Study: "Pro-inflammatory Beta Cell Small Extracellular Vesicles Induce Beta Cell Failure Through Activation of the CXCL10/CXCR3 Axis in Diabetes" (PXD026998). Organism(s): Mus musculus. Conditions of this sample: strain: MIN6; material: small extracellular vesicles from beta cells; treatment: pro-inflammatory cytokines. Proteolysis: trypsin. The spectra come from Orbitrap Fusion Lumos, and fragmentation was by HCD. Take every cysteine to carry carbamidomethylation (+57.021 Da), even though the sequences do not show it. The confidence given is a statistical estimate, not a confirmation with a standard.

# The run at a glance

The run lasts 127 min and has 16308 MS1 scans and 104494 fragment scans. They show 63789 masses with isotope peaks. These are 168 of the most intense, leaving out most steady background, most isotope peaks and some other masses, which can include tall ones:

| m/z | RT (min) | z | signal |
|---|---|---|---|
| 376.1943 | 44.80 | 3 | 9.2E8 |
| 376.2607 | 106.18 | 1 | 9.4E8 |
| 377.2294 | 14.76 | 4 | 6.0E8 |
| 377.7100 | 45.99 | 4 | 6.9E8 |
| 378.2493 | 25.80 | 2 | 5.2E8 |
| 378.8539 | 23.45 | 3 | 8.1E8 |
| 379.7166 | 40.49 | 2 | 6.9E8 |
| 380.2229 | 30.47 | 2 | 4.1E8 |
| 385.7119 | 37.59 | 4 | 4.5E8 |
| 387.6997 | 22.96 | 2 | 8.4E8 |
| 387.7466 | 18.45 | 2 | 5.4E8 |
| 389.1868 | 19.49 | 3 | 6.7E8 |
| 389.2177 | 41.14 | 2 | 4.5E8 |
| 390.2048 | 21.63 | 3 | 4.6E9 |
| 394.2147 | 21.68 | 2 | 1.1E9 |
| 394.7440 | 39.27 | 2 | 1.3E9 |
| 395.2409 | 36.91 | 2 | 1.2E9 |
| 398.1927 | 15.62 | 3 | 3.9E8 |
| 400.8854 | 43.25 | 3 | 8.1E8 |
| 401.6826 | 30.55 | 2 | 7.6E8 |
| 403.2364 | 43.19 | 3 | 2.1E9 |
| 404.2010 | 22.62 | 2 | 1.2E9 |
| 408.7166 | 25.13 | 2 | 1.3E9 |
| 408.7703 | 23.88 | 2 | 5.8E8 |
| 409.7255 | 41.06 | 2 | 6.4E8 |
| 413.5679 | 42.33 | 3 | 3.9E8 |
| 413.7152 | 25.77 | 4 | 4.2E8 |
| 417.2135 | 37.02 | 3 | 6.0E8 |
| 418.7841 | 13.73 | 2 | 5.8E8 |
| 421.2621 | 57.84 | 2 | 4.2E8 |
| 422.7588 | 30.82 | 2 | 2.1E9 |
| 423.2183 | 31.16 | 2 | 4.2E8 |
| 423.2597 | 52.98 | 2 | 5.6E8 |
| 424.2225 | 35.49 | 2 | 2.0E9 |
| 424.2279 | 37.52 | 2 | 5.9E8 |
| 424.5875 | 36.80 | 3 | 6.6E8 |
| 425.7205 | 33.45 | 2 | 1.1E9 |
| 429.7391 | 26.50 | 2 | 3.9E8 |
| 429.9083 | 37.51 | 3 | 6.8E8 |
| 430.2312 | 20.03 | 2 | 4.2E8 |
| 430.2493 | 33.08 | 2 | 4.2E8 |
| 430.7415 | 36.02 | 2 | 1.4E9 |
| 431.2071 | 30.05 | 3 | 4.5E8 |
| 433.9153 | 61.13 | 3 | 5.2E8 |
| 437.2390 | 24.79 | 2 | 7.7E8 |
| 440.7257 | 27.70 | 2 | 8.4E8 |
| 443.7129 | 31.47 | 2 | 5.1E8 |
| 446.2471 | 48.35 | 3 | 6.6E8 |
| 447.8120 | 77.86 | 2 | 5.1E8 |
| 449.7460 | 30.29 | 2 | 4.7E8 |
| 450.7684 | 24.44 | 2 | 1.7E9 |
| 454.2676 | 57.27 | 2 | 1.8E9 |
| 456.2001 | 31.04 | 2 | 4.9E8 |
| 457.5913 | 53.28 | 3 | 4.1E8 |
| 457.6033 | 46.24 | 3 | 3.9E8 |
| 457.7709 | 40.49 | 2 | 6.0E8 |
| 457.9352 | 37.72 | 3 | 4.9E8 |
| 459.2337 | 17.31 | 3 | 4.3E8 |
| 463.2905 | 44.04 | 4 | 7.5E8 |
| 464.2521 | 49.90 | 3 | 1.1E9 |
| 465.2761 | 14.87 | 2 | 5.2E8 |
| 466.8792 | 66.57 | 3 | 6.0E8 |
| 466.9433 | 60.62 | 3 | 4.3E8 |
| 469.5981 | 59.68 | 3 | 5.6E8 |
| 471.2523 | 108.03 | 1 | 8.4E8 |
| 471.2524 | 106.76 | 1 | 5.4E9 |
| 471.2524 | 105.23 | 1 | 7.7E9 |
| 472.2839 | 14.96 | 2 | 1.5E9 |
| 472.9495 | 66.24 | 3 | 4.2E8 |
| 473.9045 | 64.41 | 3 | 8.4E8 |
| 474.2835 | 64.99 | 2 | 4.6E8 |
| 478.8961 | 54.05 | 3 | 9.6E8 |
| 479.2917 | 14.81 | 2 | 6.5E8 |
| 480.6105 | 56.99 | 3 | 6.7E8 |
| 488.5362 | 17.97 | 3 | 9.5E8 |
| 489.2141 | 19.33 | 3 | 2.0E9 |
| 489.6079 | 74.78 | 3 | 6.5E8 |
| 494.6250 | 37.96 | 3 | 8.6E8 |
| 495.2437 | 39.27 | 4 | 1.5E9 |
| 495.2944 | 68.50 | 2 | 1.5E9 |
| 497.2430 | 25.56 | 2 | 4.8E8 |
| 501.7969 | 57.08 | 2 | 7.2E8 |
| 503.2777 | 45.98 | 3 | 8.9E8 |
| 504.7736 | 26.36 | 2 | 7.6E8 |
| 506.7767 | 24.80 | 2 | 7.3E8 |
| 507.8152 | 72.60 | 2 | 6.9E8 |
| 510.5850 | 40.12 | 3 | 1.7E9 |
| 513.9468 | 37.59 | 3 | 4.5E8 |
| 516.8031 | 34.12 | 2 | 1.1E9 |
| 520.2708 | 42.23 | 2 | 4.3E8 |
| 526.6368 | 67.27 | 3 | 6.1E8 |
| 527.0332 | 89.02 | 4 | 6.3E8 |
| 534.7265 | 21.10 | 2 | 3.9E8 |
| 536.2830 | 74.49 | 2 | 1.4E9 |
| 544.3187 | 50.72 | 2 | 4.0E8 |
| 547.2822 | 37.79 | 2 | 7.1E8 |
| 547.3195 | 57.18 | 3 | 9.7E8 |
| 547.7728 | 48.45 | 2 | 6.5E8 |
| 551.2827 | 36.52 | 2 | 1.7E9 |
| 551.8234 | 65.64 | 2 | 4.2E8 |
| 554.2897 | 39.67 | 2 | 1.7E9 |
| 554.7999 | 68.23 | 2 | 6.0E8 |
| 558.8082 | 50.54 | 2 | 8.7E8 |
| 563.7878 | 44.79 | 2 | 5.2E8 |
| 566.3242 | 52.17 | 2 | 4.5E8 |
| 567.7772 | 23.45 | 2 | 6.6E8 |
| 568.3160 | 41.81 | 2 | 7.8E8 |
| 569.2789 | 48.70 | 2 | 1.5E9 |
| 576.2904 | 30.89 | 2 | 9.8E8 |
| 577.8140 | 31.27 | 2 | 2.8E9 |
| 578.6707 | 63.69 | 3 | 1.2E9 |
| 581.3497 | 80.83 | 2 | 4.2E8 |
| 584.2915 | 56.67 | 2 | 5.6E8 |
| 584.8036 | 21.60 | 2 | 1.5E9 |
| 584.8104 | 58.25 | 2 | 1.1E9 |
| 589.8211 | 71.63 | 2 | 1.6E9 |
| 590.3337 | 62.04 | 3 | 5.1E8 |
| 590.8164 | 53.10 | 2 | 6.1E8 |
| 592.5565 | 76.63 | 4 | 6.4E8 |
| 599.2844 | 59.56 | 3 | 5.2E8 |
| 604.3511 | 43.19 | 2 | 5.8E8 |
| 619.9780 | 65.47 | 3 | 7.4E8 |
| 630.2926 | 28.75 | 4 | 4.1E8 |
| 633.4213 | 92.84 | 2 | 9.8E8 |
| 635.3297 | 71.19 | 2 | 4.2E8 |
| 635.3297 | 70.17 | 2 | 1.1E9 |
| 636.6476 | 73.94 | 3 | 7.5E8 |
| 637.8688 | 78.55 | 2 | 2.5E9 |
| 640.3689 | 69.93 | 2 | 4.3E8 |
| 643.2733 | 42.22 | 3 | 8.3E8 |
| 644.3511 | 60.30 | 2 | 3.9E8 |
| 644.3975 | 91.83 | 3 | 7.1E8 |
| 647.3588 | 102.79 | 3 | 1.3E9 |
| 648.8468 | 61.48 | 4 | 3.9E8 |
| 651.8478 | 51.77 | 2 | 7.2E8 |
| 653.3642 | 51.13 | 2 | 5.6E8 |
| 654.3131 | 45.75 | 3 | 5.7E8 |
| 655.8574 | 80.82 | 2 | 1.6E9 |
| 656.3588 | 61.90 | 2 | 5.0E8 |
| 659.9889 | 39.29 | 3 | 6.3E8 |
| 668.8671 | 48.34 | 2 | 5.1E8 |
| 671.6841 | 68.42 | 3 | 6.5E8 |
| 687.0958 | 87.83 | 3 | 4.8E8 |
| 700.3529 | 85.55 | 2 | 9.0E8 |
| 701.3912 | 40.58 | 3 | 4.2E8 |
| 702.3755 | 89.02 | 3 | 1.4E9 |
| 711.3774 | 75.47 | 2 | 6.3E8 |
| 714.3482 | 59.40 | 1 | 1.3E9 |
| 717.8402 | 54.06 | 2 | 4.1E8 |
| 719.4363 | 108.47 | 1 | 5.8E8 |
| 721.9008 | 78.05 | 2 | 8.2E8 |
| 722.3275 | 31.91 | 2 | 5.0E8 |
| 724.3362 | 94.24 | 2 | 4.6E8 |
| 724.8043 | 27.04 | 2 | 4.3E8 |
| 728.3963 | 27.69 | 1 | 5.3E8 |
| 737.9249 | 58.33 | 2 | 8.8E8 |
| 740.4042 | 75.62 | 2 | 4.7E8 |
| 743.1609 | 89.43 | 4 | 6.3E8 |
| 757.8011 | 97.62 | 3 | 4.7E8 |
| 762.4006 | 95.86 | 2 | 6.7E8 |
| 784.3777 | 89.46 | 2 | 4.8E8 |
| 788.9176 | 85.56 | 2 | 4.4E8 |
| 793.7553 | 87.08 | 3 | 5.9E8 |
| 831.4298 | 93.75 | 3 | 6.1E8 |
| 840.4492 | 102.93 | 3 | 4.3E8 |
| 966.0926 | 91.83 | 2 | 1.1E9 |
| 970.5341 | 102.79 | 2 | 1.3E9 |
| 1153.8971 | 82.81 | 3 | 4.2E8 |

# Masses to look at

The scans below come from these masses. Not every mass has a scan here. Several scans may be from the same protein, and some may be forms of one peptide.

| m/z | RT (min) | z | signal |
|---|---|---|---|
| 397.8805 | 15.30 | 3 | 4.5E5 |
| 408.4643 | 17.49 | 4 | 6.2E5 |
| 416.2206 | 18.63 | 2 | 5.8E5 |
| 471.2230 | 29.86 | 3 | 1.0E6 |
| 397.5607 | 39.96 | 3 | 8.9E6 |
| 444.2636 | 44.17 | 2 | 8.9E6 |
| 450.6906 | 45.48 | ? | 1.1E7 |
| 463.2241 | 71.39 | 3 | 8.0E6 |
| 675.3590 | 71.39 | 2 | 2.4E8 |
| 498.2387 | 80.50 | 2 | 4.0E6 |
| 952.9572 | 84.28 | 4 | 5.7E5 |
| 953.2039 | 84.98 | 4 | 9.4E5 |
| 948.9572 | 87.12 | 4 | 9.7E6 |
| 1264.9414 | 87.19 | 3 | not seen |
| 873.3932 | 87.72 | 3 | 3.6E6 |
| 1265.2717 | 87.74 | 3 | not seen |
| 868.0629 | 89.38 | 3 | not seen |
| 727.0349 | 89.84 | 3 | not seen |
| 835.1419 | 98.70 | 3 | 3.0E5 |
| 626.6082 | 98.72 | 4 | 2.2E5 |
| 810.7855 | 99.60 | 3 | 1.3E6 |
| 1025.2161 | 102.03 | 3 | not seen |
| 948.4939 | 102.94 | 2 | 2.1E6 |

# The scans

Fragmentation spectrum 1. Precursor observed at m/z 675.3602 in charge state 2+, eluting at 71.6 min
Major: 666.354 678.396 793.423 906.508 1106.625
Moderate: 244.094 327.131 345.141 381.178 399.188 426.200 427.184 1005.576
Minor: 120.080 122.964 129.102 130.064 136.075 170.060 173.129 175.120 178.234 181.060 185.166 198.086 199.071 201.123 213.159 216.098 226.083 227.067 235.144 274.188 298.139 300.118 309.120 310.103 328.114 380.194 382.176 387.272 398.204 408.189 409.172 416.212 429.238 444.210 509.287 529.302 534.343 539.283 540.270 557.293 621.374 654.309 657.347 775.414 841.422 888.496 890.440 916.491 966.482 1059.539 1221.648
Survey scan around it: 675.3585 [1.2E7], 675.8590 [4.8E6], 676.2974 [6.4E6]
Assignment: QDTVIDGSFIVR 50%; or QDTVLDGSFIVR 50%
Fragments explained for the leading candidate:
* 175.120 = y1
* 274.188 = y2
* 387.272 = y3
* 534.343 = y4
* 621.374 = y5
* 678.396 = y6
* 793.423 = y7
* 906.508 = y8
* 1005.576 = y9
* 1106.625 = y10
* 1221.648 = y11
* 244.094 = b2
* 345.141 = b3
* 444.210 = b4
* 557.293 = b5
* 775.414 = y7-H2O
* 888.496 = y8-H2O
* 226.083 = b2-H2O
* 227.067 = b2-NH3
* 327.131 = b3-H2O
* 328.114 = b3-NH3
* 426.200 = b4-H2O
* 427.184 = b4-NH3
* 539.283 = b5-H2O
* 540.270 = b5-NH3
* 654.309 = b6-H2O
* 216.098 = a2
* 416.212 = a4
* 529.302 = a5
* 666.354 = precursor-H2O++
* 173.129 = internal TV-CO
* 185.166 = internal VI-CO
* 201.123 = internal TV
* 213.159 = internal VI
* 429.238 = internal DTVI
* 120.080 = Imm-F

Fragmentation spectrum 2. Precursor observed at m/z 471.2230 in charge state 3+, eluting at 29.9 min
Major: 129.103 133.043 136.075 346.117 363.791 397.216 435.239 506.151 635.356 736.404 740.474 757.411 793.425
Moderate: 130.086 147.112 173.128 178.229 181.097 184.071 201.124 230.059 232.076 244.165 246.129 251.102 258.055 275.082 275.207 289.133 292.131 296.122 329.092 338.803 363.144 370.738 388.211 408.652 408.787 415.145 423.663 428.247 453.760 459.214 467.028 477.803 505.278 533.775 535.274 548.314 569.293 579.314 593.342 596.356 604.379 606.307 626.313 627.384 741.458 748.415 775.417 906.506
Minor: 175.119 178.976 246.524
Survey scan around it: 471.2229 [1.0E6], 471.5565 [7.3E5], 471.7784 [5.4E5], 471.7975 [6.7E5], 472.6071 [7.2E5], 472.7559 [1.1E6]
Assignment: CNACIGTSICKK 99%
Peaks accounted for:
* 147.112 = y1
* 275.207 = y2
* 435.239 = y3
* 548.314 = y4
* 635.356 = y5
* 736.404 = y6
* 793.425 = y7
* 397.216 = y7++
* 906.506 = y8
* 453.760 = y8++
* 533.775 = y9++
* 569.293 = y10++
* 626.313 = y11++
* 275.082 = b2
* 346.117 = b3
* 506.151 = b4
* 129.103 = y1-H2O
* 130.086 = y1-NH3
* 775.417 = y7-H2O
* 388.211 = y7-H2O++
* 258.055 = b2-NH3
* 329.092 = b3-NH3
* 133.043 = a1
* 173.128 = internal SI-CO
* 201.124 = internal SI
* 232.076 = internal AC
* 289.133 = internal CK

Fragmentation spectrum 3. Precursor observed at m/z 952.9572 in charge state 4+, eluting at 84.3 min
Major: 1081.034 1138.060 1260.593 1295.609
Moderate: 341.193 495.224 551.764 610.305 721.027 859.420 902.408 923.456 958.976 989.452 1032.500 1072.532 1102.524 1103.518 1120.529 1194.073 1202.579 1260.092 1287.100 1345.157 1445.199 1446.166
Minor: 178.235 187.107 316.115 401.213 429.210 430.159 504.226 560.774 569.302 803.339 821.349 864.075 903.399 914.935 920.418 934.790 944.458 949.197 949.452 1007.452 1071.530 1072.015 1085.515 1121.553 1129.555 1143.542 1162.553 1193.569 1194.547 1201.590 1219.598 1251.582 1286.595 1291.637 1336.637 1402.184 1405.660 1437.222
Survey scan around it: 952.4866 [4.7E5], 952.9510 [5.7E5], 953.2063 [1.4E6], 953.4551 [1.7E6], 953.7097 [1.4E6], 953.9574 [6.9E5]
Assignment: VSNGAGTM[+15.9949]SVSLVADENPFAQGALRSEDCFILDHGK 90%
Peaks accounted for:
* 341.193 = y3
* 569.302 = y5
* 859.420 = y15++
* 923.456 = y16++
* 958.976 = y17++
* 1032.500 = y18++
* 1081.034 = y19++
* 721.027 = y19+++
* 1138.060 = y20++
* 1202.579 = y21++
* 1260.092 = y22++
* 1295.609 = y23++
* 864.075 = y23+++
* 1345.157 = y24++
* 934.790 = y25+++
* 1445.199 = y26++
* 187.107 = b2
* 429.210 = b5
* 821.349 = b9
* 920.418 = b10
* 1007.452 = b11
* 1120.529 = b12
* 1219.598 = b13
* 1405.660 = b15
* 914.935 = y16-NH3++
* 1072.015 = y19-H2O++
* 1072.532 = y19-NH3++
* 1129.555 = y20-NH3++
* 1193.569 = y21-H2O++
* 1194.073 = y21-NH3++
* 1251.582 = y22-NH3++
* 1286.595 = y23-H2O++
* 1287.100 = y23-NH3++
* 1336.637 = y24-NH3++
* 803.339 = b9-H2O
* 902.408 = b10-H2O
* 903.399 = b10-NH3
* 989.452 = b11-H2O
* 1102.524 = b12-H2O
* 1103.518 = b12-NH3
* 1201.590 = b13-H2O
* 401.213 = a5
* 316.115 = internal ADE
* 430.159 = internal ADEN
* 1260.593 = y22++ 13C

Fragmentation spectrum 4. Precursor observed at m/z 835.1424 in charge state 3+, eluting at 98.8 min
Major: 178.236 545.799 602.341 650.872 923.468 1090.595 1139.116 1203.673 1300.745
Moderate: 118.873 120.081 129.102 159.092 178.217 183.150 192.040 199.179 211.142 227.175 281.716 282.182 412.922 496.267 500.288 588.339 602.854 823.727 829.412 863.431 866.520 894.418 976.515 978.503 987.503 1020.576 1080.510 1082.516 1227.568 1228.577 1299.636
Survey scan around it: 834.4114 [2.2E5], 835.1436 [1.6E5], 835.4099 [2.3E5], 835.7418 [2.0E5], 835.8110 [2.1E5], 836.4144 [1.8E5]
Assignment: unknown

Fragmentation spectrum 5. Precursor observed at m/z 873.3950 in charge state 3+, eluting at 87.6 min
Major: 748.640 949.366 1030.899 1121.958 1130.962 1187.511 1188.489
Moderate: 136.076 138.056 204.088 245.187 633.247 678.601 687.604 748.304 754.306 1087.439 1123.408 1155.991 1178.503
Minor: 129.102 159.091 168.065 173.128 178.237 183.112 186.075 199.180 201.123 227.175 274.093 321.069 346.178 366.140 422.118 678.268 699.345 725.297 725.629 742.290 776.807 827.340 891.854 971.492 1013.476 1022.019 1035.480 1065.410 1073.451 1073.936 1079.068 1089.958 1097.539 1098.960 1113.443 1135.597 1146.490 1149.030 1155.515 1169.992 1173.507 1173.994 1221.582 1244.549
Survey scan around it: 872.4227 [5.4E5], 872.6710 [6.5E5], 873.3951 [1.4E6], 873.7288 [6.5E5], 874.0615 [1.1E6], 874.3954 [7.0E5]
Assignment: CCTKPESERM[+15.9949]PCTEDYLSLIL 98%
Peaks accounted for:
* 245.187 = y2
* 321.069 = b2
* 422.118 = b3
* 776.807 = b12++
* 827.340 = b13++
* 891.854 = b14++
* 949.366 = b15++
* 1030.899 = b16++
* 1087.439 = b17++
* 1130.962 = b18++
* 227.175 = y2-H2O
* 1121.958 = b18-H2O++
* 1178.503 = b19-H2O++
* 173.128 = internal LS-CO
* 183.112 = internal LS-H2O
* 201.123 = internal LS
* 136.076 = Imm-Y

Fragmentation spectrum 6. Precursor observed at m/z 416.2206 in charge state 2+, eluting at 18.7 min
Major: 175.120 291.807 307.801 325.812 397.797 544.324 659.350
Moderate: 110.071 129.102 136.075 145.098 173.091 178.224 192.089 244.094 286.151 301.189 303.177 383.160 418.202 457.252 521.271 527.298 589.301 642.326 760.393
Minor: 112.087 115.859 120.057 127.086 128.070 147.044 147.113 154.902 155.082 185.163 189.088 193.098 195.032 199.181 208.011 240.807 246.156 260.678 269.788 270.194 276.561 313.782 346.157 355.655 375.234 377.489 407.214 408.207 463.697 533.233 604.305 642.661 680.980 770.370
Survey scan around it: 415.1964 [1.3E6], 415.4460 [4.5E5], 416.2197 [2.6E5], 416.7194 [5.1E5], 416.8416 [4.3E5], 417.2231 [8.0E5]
Assignment: ATDQLQR 85%
Peaks accounted for:
* 175.120 = y1
* 303.177 = y2
* 544.324 = y4
* 659.350 = y5
* 760.393 = y6
* 173.091 = b2
* 286.151 = y2-NH3
* 527.298 = y4-NH3
* 642.326 = y5-NH3
* 155.082 = b2-H2O
* 145.098 = a2
* 407.214 = precursor-H2O++
* 112.087 = Imm-R-NH3

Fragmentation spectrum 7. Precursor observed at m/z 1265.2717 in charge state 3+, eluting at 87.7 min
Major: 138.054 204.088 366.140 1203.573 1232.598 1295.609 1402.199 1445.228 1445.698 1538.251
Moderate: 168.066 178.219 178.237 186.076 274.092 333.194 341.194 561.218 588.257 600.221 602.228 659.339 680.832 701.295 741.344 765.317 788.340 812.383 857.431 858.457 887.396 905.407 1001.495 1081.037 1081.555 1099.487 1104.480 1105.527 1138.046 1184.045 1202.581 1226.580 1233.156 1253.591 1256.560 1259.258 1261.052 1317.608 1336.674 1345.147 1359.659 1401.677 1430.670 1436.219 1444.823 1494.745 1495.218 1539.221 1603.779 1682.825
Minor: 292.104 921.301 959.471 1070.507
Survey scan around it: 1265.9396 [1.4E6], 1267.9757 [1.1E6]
Compared with scan 3, the neutral mass is about 15.01 Da lighter. The peaks in common include scan 3's y3, y19++, y20++, y21++, y23++ and y24++. Shifted by that mass: that scan's b10 to 905.407, b12 to 1105.527.
Assignment: VSN[+0.9840]GAGTMSVSLVADENPFAQGALRSEDCFILDHGK 80%
Peaks accounted for:
* 341.194 = y3
* 1081.037 = y19++
* 1138.046 = y20++
* 1202.581 = y21++
* 1295.609 = y23++
* 1345.147 = y24++
* 1401.677 = y25++
* 1494.745 = y27++
* 1538.251 = y28++
* 1603.779 = y29++
* 1682.825 = y31++
* 588.257 = b7
* 905.407 = b10
* 1105.527 = b12
* 1436.219 = y26-H2O++
* 701.295 = b8-H2O
* 788.340 = b9-H2O
* 887.396 = b10-H2O
* 1259.258 = precursor-H2O+++

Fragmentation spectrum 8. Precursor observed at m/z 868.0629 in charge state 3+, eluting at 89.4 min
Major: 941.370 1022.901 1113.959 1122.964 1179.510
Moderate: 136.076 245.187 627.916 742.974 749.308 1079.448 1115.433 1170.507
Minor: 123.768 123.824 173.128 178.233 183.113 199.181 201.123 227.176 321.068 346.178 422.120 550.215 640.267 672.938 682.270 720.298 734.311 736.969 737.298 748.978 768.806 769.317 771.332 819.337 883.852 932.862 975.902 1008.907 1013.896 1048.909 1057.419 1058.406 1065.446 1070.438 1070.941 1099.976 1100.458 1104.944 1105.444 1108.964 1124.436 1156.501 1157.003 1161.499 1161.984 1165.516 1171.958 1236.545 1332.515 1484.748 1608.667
Relative to scan 5, the neutral mass is about 16.00 Da lighter. Recurring here: scan 5's b2, b3 and y2. Moved by the same mass, divided by the ion's charge: scan 5's b12++ to 768.806, b13++ to 819.337, b14++ to 883.852, b15++ to 941.370, b16++ to 1022.901.
Assignment: CCTKPESERMPCTEDYLSLIL 99%
Peaks accounted for:
* 245.187 = y2
* 321.068 = b2
* 422.120 = b3
* 550.215 = b4
* 640.267 = b10++
* 768.806 = b12++
* 819.337 = b13++
* 883.852 = b14++
* 941.370 = b15++
* 1022.901 = b16++
* 1079.448 = b17++
* 1122.964 = b18++
* 1179.510 = b19++
* 227.176 = y2-H2O
* 932.862 = b15-NH3++
* 1013.896 = b16-H2O++
* 1070.438 = b17-H2O++
* 1070.941 = b17-NH3++
* 1113.959 = b18-H2O++
* 1170.507 = b19-H2O++
* 173.128 = internal LS-CO
* 183.113 = internal LS-H2O
* 201.123 = internal LS
* 136.076 = Imm-Y

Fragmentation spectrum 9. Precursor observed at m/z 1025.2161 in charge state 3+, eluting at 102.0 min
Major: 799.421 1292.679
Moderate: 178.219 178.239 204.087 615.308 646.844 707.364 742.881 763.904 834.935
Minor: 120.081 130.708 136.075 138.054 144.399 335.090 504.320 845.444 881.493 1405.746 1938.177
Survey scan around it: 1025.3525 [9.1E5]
Assignment: LAPSRQDIFQEQLAAIPEFMNLGPLFK 90%
Peaks accounted for:
* 504.320 = y4
* 1292.679 = y11
* 646.844 = y11++
* 1405.746 = y12
* 881.493 = b8
* 707.364 = b12++
* 763.904 = b13++
* 799.421 = b14++
* 834.935 = b15++
* 120.081 = Imm-F

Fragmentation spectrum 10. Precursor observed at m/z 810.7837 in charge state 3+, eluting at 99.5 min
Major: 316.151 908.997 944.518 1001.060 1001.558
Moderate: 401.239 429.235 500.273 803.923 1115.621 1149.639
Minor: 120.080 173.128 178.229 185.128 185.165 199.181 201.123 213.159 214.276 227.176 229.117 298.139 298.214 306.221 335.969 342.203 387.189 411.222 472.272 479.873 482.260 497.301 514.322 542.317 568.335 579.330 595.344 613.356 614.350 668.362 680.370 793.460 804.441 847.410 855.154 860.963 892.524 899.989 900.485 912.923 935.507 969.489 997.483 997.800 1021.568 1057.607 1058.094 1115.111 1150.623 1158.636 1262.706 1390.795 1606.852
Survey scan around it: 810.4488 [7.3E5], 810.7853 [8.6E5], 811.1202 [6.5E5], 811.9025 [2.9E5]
Assignment: no confident match

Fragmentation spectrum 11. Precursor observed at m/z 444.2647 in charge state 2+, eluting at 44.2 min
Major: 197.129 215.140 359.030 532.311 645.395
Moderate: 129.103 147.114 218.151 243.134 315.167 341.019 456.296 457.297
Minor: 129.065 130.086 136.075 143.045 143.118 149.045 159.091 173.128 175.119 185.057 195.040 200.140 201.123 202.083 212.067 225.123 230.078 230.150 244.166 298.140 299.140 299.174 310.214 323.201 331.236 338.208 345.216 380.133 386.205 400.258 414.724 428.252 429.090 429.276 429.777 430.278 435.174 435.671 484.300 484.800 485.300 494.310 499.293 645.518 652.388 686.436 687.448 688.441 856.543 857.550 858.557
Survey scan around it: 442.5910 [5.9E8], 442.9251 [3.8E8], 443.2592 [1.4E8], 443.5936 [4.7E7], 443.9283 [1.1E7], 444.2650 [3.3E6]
Assignment: EIISNLAK 80%
Peaks accounted for:
* 147.114 = y1
* 218.151 = y2
* 331.236 = y3
* 532.311 = y5
* 645.395 = y6
* 323.201 = y6++
* 243.134 = b2
* 129.103 = y1-H2O
* 130.086 = y1-NH3
* 200.140 = y2-H2O
* 201.123 = y2-NH3
* 428.252 = y4-NH3
* 225.123 = b2-H2O
* 338.208 = b3-H2O
* 215.140 = a2
* 202.083 = internal SN
* 299.174 = internal NLA
* 315.167 = internal ISN
* 386.205 = internal SNLA

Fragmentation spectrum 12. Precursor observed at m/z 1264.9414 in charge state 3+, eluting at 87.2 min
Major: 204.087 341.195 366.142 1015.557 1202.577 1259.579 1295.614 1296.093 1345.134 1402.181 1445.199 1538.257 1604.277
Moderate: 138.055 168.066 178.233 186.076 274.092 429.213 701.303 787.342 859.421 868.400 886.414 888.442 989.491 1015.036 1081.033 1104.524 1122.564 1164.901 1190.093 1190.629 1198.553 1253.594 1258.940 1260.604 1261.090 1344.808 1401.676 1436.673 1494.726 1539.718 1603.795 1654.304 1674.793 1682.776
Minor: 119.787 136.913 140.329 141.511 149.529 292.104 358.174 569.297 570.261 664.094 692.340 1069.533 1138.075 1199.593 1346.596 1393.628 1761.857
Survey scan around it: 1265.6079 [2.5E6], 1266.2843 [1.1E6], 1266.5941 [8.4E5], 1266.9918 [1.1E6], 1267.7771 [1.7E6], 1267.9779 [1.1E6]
Relative to scan 3, the neutral mass is about 16.00 Da lighter. Recurring here: that scan's b5, y3, y5, y15++, y19++, y21++, y23++ and y26++. Shifted by that mass: scan 3's b12 to 1104.524.
Assignment: VSNGAGTMSVSLVADENPFAQGALRSEDCFILDHGK 90%
Peaks accounted for:
* 341.195 = y3
* 569.297 = y5
* 989.491 = y8
* 859.421 = y15++
* 1081.033 = y19++
* 1202.577 = y21++
* 1295.614 = y23++
* 1401.676 = y25++
* 1445.199 = y26++
* 1494.726 = y27++
* 1538.257 = y28++
* 1603.795 = y29++
* 1654.304 = y30++
* 1682.776 = y31++
* 1164.901 = y33+++
* 358.174 = b4
* 429.213 = b5
* 1104.524 = b12
* 1345.134 = b27++
* 1436.673 = y26-NH3++
* 570.261 = b7-NH3
* 701.303 = b8-NH3
* 787.342 = b9-H2O
* 886.414 = b10-H2O
* 1258.940 = precursor-H2O+++
* 1402.181 = y25++ 13C

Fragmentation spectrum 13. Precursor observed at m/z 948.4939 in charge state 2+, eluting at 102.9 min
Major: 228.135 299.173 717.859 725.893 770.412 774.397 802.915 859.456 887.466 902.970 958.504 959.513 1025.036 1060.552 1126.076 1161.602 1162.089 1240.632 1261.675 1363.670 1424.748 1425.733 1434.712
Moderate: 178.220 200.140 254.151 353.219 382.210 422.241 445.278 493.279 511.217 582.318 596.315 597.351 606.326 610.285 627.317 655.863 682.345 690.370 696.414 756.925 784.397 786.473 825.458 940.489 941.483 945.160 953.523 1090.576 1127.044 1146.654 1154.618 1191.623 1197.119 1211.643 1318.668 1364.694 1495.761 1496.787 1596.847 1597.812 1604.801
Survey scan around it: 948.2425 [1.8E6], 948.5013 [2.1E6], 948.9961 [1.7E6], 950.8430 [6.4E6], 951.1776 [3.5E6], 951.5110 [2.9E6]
Assignment: no confident match

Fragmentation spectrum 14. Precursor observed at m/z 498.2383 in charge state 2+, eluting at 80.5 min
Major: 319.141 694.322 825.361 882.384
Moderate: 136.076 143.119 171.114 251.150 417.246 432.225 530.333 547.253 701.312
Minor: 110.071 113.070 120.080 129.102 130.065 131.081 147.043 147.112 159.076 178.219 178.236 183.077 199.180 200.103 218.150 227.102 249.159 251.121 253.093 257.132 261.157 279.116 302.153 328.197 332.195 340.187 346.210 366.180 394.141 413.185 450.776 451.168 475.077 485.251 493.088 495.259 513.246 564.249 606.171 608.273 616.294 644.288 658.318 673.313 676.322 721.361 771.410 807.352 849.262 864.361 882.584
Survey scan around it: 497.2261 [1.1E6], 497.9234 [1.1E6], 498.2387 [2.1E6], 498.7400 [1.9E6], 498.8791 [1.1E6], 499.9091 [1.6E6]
Assignment: LGMFDLHY 99%
Peaks accounted for:
* 319.141 = y2
* 432.225 = y3
* 547.253 = y4
* 694.322 = y5
* 825.361 = y6
* 413.185 = y6++
* 882.384 = y7
* 171.114 = b2
* 302.153 = b3
* 564.249 = b5
* 807.352 = y6-H2O
* 143.119 = a2
* 251.121 = internal MF-CO
* 251.150 = internal LH
* 279.116 = internal MF
* 366.180 = internal DLH
* 394.141 = internal MFD
* 451.168 = internal GMFD
* 513.246 = internal FDLH
* 110.071 = Imm-H
* 120.080 = Imm-F
* 136.076 = Imm-Y

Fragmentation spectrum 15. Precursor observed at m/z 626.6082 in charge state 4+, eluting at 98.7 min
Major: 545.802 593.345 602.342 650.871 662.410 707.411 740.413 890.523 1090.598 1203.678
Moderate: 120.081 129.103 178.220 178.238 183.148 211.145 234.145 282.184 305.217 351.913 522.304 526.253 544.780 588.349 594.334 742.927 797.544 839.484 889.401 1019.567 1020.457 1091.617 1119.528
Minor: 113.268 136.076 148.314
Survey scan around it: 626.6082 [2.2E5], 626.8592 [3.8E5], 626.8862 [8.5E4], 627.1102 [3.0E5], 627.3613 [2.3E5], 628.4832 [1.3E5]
Assignment: KVPTAHLEDVLPLAEDITTILSK 90%
Peaks accounted for:
* 234.145 = y2
* 662.410 = y6
* 890.523 = y8
* 1019.567 = y9
* 1090.598 = b10
* 545.802 = b10++
* 1203.678 = b11
* 602.342 = b11++
* 650.871 = b12++
* 707.411 = b13++
* 742.927 = b14++
* 129.103 = y1-H2O
* 211.145 = b2-NH3
* 282.184 = internal PLA
* 526.253 = internal PLAED

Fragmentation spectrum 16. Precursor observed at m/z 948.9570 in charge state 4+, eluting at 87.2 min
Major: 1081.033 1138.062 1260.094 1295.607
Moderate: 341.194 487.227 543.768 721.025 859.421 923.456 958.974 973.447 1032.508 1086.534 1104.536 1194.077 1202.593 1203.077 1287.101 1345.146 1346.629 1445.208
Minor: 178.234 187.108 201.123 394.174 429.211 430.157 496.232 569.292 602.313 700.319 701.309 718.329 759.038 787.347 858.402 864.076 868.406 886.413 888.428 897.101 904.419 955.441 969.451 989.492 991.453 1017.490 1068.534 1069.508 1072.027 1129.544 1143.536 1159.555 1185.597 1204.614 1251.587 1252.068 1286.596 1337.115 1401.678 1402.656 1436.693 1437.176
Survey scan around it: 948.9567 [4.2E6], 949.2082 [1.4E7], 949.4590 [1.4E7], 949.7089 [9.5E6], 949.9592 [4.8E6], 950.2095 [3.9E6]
Same neutral mass as scan 12, in a different charge state and at about the same time. Shared peaks include scan 12's y3, y8, y15++, y19++, y21++, y23++, y25++ and y26++.
Assignment: VSNGAGTMSVSLVADENPFAQGALRSEDCFILDHGK 99%
Peaks accounted for:
* 341.194 = y3
* 989.492 = y8
* 859.421 = y15++
* 923.456 = y16++
* 958.974 = y17++
* 1032.508 = y18++
* 1081.033 = y19++
* 721.025 = y19+++
* 1138.062 = y20++
* 759.038 = y20+++
* 1202.593 = y21++
* 1260.094 = y22++
* 1295.607 = y23++
* 864.076 = y23+++
* 897.101 = y24+++
* 1401.678 = y25++
* 1445.208 = y26++
* 1069.508 = y29+++
* 187.108 = b2
* 429.211 = b5
* 718.329 = b8
* 904.419 = b10
* 991.453 = b11
* 1104.536 = b12
* 1345.146 = b27++
* 1402.656 = b28++
* 1072.027 = y19-H2O++
* 1129.544 = y20-NH3++
* 1194.077 = y21-NH3++
* 1251.587 = y22-NH3++
* 1286.596 = y23-H2O++
* 1287.101 = y23-NH3++
* 1436.693 = y26-NH3++
* 700.319 = b8-H2O
* 787.347 = b9-H2O
* 886.413 = b10-H2O
* 973.447 = b11-H2O
* 1086.534 = b12-H2O
* 1185.597 = b13-H2O
* 201.123 = internal SL
* 430.157 = internal ADEN

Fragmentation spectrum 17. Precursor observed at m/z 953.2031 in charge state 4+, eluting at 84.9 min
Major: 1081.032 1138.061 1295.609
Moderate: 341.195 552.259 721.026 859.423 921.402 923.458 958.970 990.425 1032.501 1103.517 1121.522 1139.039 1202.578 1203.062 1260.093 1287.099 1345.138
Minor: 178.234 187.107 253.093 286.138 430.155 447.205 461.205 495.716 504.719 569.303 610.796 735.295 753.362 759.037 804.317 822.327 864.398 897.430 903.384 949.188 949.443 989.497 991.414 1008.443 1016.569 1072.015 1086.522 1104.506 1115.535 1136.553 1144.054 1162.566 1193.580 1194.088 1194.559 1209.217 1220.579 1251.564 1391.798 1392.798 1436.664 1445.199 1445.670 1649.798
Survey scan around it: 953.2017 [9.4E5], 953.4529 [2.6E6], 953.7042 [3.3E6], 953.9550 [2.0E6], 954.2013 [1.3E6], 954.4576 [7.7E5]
Against scan 3, the neutral mass is about 0.98 Da heavier. Recurring here: scan 3's y19++, y19+++, y20++, y21++, y22++, y23++, y24++ and y26++. Shifted by that mass: scan 3's b9 to 822.327, b10 to 921.402, b11 to 1008.443, b12 to 1121.522, b13 to 1220.579.
Assignment: VSN[+0.9840]GAGTM[+15.9949]SVSLVADENPFAQGALRSEDCFILDHGK 90%
Peaks accounted for:
* 341.195 = y3
* 569.303 = y5
* 989.497 = y8
* 1104.506 = y9
* 859.423 = y15++
* 923.458 = y16++
* 958.970 = y17++
* 1032.501 = y18++
* 1081.032 = y19++
* 721.026 = y19+++
* 1138.061 = y20++
* 759.037 = y20+++
* 1202.578 = y21++
* 1260.093 = y22++
* 1295.609 = y23++
* 1345.138 = y24++
* 1445.199 = y26++
* 187.107 = b2
* 735.295 = b8
* 822.327 = b9
* 921.402 = b10
* 1008.443 = b11
* 1121.522 = b12
* 1220.579 = b13
* 1086.522 = y9-H2O
* 1072.015 = y19-H2O++
* 1193.580 = y21-H2O++
* 1251.564 = y22-NH3++
* 1287.099 = y23-NH3++
* 1436.664 = y26-NH3++
* 804.317 = b9-H2O
* 903.384 = b10-H2O
* 990.425 = b11-H2O
* 991.414 = b11-NH3
* 1103.517 = b12-H2O
* 253.093 = internal DH
* 286.138 = internal VAD
* 1194.088 = y21-H2O++ 13C

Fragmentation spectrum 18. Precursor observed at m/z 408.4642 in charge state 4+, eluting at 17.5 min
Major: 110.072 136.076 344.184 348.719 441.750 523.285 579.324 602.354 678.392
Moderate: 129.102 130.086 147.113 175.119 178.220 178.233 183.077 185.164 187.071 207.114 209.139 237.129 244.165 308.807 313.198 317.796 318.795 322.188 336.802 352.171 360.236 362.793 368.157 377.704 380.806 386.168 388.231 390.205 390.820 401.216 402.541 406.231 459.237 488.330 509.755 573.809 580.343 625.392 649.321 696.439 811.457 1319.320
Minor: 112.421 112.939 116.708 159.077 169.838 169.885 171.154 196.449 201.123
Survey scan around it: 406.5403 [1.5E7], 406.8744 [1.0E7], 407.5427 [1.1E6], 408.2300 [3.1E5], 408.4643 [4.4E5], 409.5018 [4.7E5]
Assignment: QAGEVTYADAHKGRK 99%
Peaks accounted for:
* 147.113 = y1
* 360.236 = y3
* 488.330 = y4
* 625.392 = y5
* 313.198 = y5++
* 696.439 = y6
* 348.719 = y6++
* 811.457 = y7
* 406.231 = y7++
* 441.750 = y8++
* 523.285 = y9++
* 573.809 = y10++
* 386.168 = b4
* 129.102 = y1-H2O
* 130.086 = y1-NH3
* 183.077 = b2-NH3
* 368.157 = b4-H2O
* 159.077 = internal GE-CO
* 187.071 = internal GE
* 201.123 = internal VT
* 110.072 = Imm-H
* 136.076 = Imm-Y

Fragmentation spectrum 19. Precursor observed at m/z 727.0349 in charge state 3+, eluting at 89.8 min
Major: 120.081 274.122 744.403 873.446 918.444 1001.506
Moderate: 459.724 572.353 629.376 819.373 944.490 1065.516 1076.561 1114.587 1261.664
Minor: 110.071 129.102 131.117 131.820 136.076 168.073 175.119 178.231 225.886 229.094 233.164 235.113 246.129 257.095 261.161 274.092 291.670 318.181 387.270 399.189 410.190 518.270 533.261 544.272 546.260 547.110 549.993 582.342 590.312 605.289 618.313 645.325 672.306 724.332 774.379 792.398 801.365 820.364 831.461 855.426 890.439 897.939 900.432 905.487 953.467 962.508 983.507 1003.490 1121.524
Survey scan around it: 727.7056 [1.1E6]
Assignment: LCPSVDFVFLGAEDGGQVLR 99%
Peaks accounted for:
* 175.119 = y1
* 387.270 = y3
* 572.353 = y5
* 629.376 = y6
* 744.403 = y7
* 873.446 = y8
* 944.490 = y9
* 1001.506 = y10
* 1114.587 = y11
* 1261.664 = y12
* 274.122 = b2
* 672.306 = b6
* 819.373 = b7
* 918.444 = b8
* 1065.516 = b9
* 855.426 = y8-H2O
* 801.365 = b7-H2O
* 900.432 = b8-H2O
* 246.129 = a2
* 233.164 = internal FL-CO
* 261.161 = internal FL
* 318.181 = internal FLG
* 399.189 = internal PSVD
* 546.260 = internal PSVDF
* 645.325 = internal PSVDFV
* 120.081 = Imm-F

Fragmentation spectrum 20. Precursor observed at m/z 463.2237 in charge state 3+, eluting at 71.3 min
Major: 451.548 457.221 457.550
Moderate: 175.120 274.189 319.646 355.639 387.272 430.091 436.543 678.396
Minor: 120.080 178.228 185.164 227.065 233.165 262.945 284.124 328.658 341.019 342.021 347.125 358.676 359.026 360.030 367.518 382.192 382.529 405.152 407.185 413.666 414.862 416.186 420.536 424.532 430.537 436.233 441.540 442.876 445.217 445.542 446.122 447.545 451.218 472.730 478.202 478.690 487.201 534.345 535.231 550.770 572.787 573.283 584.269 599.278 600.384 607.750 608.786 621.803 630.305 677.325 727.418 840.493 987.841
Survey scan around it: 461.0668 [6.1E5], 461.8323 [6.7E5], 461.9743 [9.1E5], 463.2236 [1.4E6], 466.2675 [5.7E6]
Assignment: QDTVIDGSFIVR + a calcium ion in place of two protons (+37.947 Da) (site open) 45%; or QDTVLDGSFIVR and a calcium ion in place of two protons (+37.947 Da), position not fixed by the fragments 45%
Fragments explained for the leading candidate:
* 175.120 = y1
* 274.189 = y2
* 387.272 = y3
* 534.345 = y4
* 678.396 = y6
* 416.186 = y7++
* 472.730 = y8++
* 572.787 = y10++
* 630.305 = y11++
* 420.536 = y11+++
* 407.185 = y7-H2O++
* 227.065 = b2-NH3
* 457.221 = precursor-H2O+++
* 457.550 = precursor-NH3+++
* 120.080 = Imm-F

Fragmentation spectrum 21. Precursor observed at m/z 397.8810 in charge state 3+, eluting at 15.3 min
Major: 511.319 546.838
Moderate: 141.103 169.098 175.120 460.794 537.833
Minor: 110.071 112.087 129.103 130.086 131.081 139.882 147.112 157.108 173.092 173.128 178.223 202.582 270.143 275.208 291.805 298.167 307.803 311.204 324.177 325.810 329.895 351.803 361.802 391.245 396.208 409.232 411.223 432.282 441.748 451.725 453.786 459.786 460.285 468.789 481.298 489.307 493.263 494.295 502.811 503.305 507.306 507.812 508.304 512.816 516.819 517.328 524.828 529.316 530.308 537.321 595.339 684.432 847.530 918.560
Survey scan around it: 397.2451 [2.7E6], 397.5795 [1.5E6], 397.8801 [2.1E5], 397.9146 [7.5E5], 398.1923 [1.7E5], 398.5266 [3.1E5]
Assignment: unidentified

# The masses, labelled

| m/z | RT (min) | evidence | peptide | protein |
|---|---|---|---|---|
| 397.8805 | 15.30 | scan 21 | unknown | - |
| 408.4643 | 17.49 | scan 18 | QAGEVTYADAHKGRK | Srsf4 |
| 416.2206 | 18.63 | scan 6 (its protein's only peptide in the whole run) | ATDQLQR | Stx12 (rests on one peptide) |
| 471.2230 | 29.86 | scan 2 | CNACIGTSICKK | - |
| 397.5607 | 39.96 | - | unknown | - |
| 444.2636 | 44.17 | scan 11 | EIISNLAK (uncertain) | - |
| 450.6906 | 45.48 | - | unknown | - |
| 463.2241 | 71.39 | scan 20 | QDTVIDGSFIVR and a calcium ion in place of two protons (+37.947 Da), position not fixed by the fragments (I or L uncertain) | - |
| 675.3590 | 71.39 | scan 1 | QDTVIDGSFIVR (I or L uncertain) | - |
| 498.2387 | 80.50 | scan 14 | LGMFDLHY | - |
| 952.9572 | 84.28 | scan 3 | VSNGAGTM[+15.9949]SVSLVADENPFAQGALRSEDCFILDHGK | - |
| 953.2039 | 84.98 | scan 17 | VSN[+0.9840]GAGTM[+15.9949]SVSLVADENPFAQGALRSEDCFILDHGK | - |
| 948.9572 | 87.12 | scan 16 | VSNGAGTMSVSLVADENPFAQGALRSEDCFILDHGK | - |
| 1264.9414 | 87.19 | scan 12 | VSNGAGTMSVSLVADENPFAQGALRSEDCFILDHGK | - |
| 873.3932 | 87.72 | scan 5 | CCTKPESERM[+15.9949]PCTEDYLSLIL | - |
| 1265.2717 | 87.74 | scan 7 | VSN[+0.9840]GAGTMSVSLVADENPFAQGALRSEDCFILDHGK (uncertain) | - |
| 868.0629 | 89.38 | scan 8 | CCTKPESERMPCTEDYLSLIL | - |
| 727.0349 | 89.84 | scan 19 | LCPSVDFVFLGAEDGGQVLR | - |
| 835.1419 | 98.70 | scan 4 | unknown | - |
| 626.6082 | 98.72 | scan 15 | KVPTAHLEDVLPLAEDITTILSK | - |
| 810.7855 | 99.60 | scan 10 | unknown | - |
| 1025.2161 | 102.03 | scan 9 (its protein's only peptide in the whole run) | LAPSRQDIFQEQLAAIPEFMNLGPLFK | Copg2 (rests on one peptide) |
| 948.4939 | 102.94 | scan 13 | unknown | - |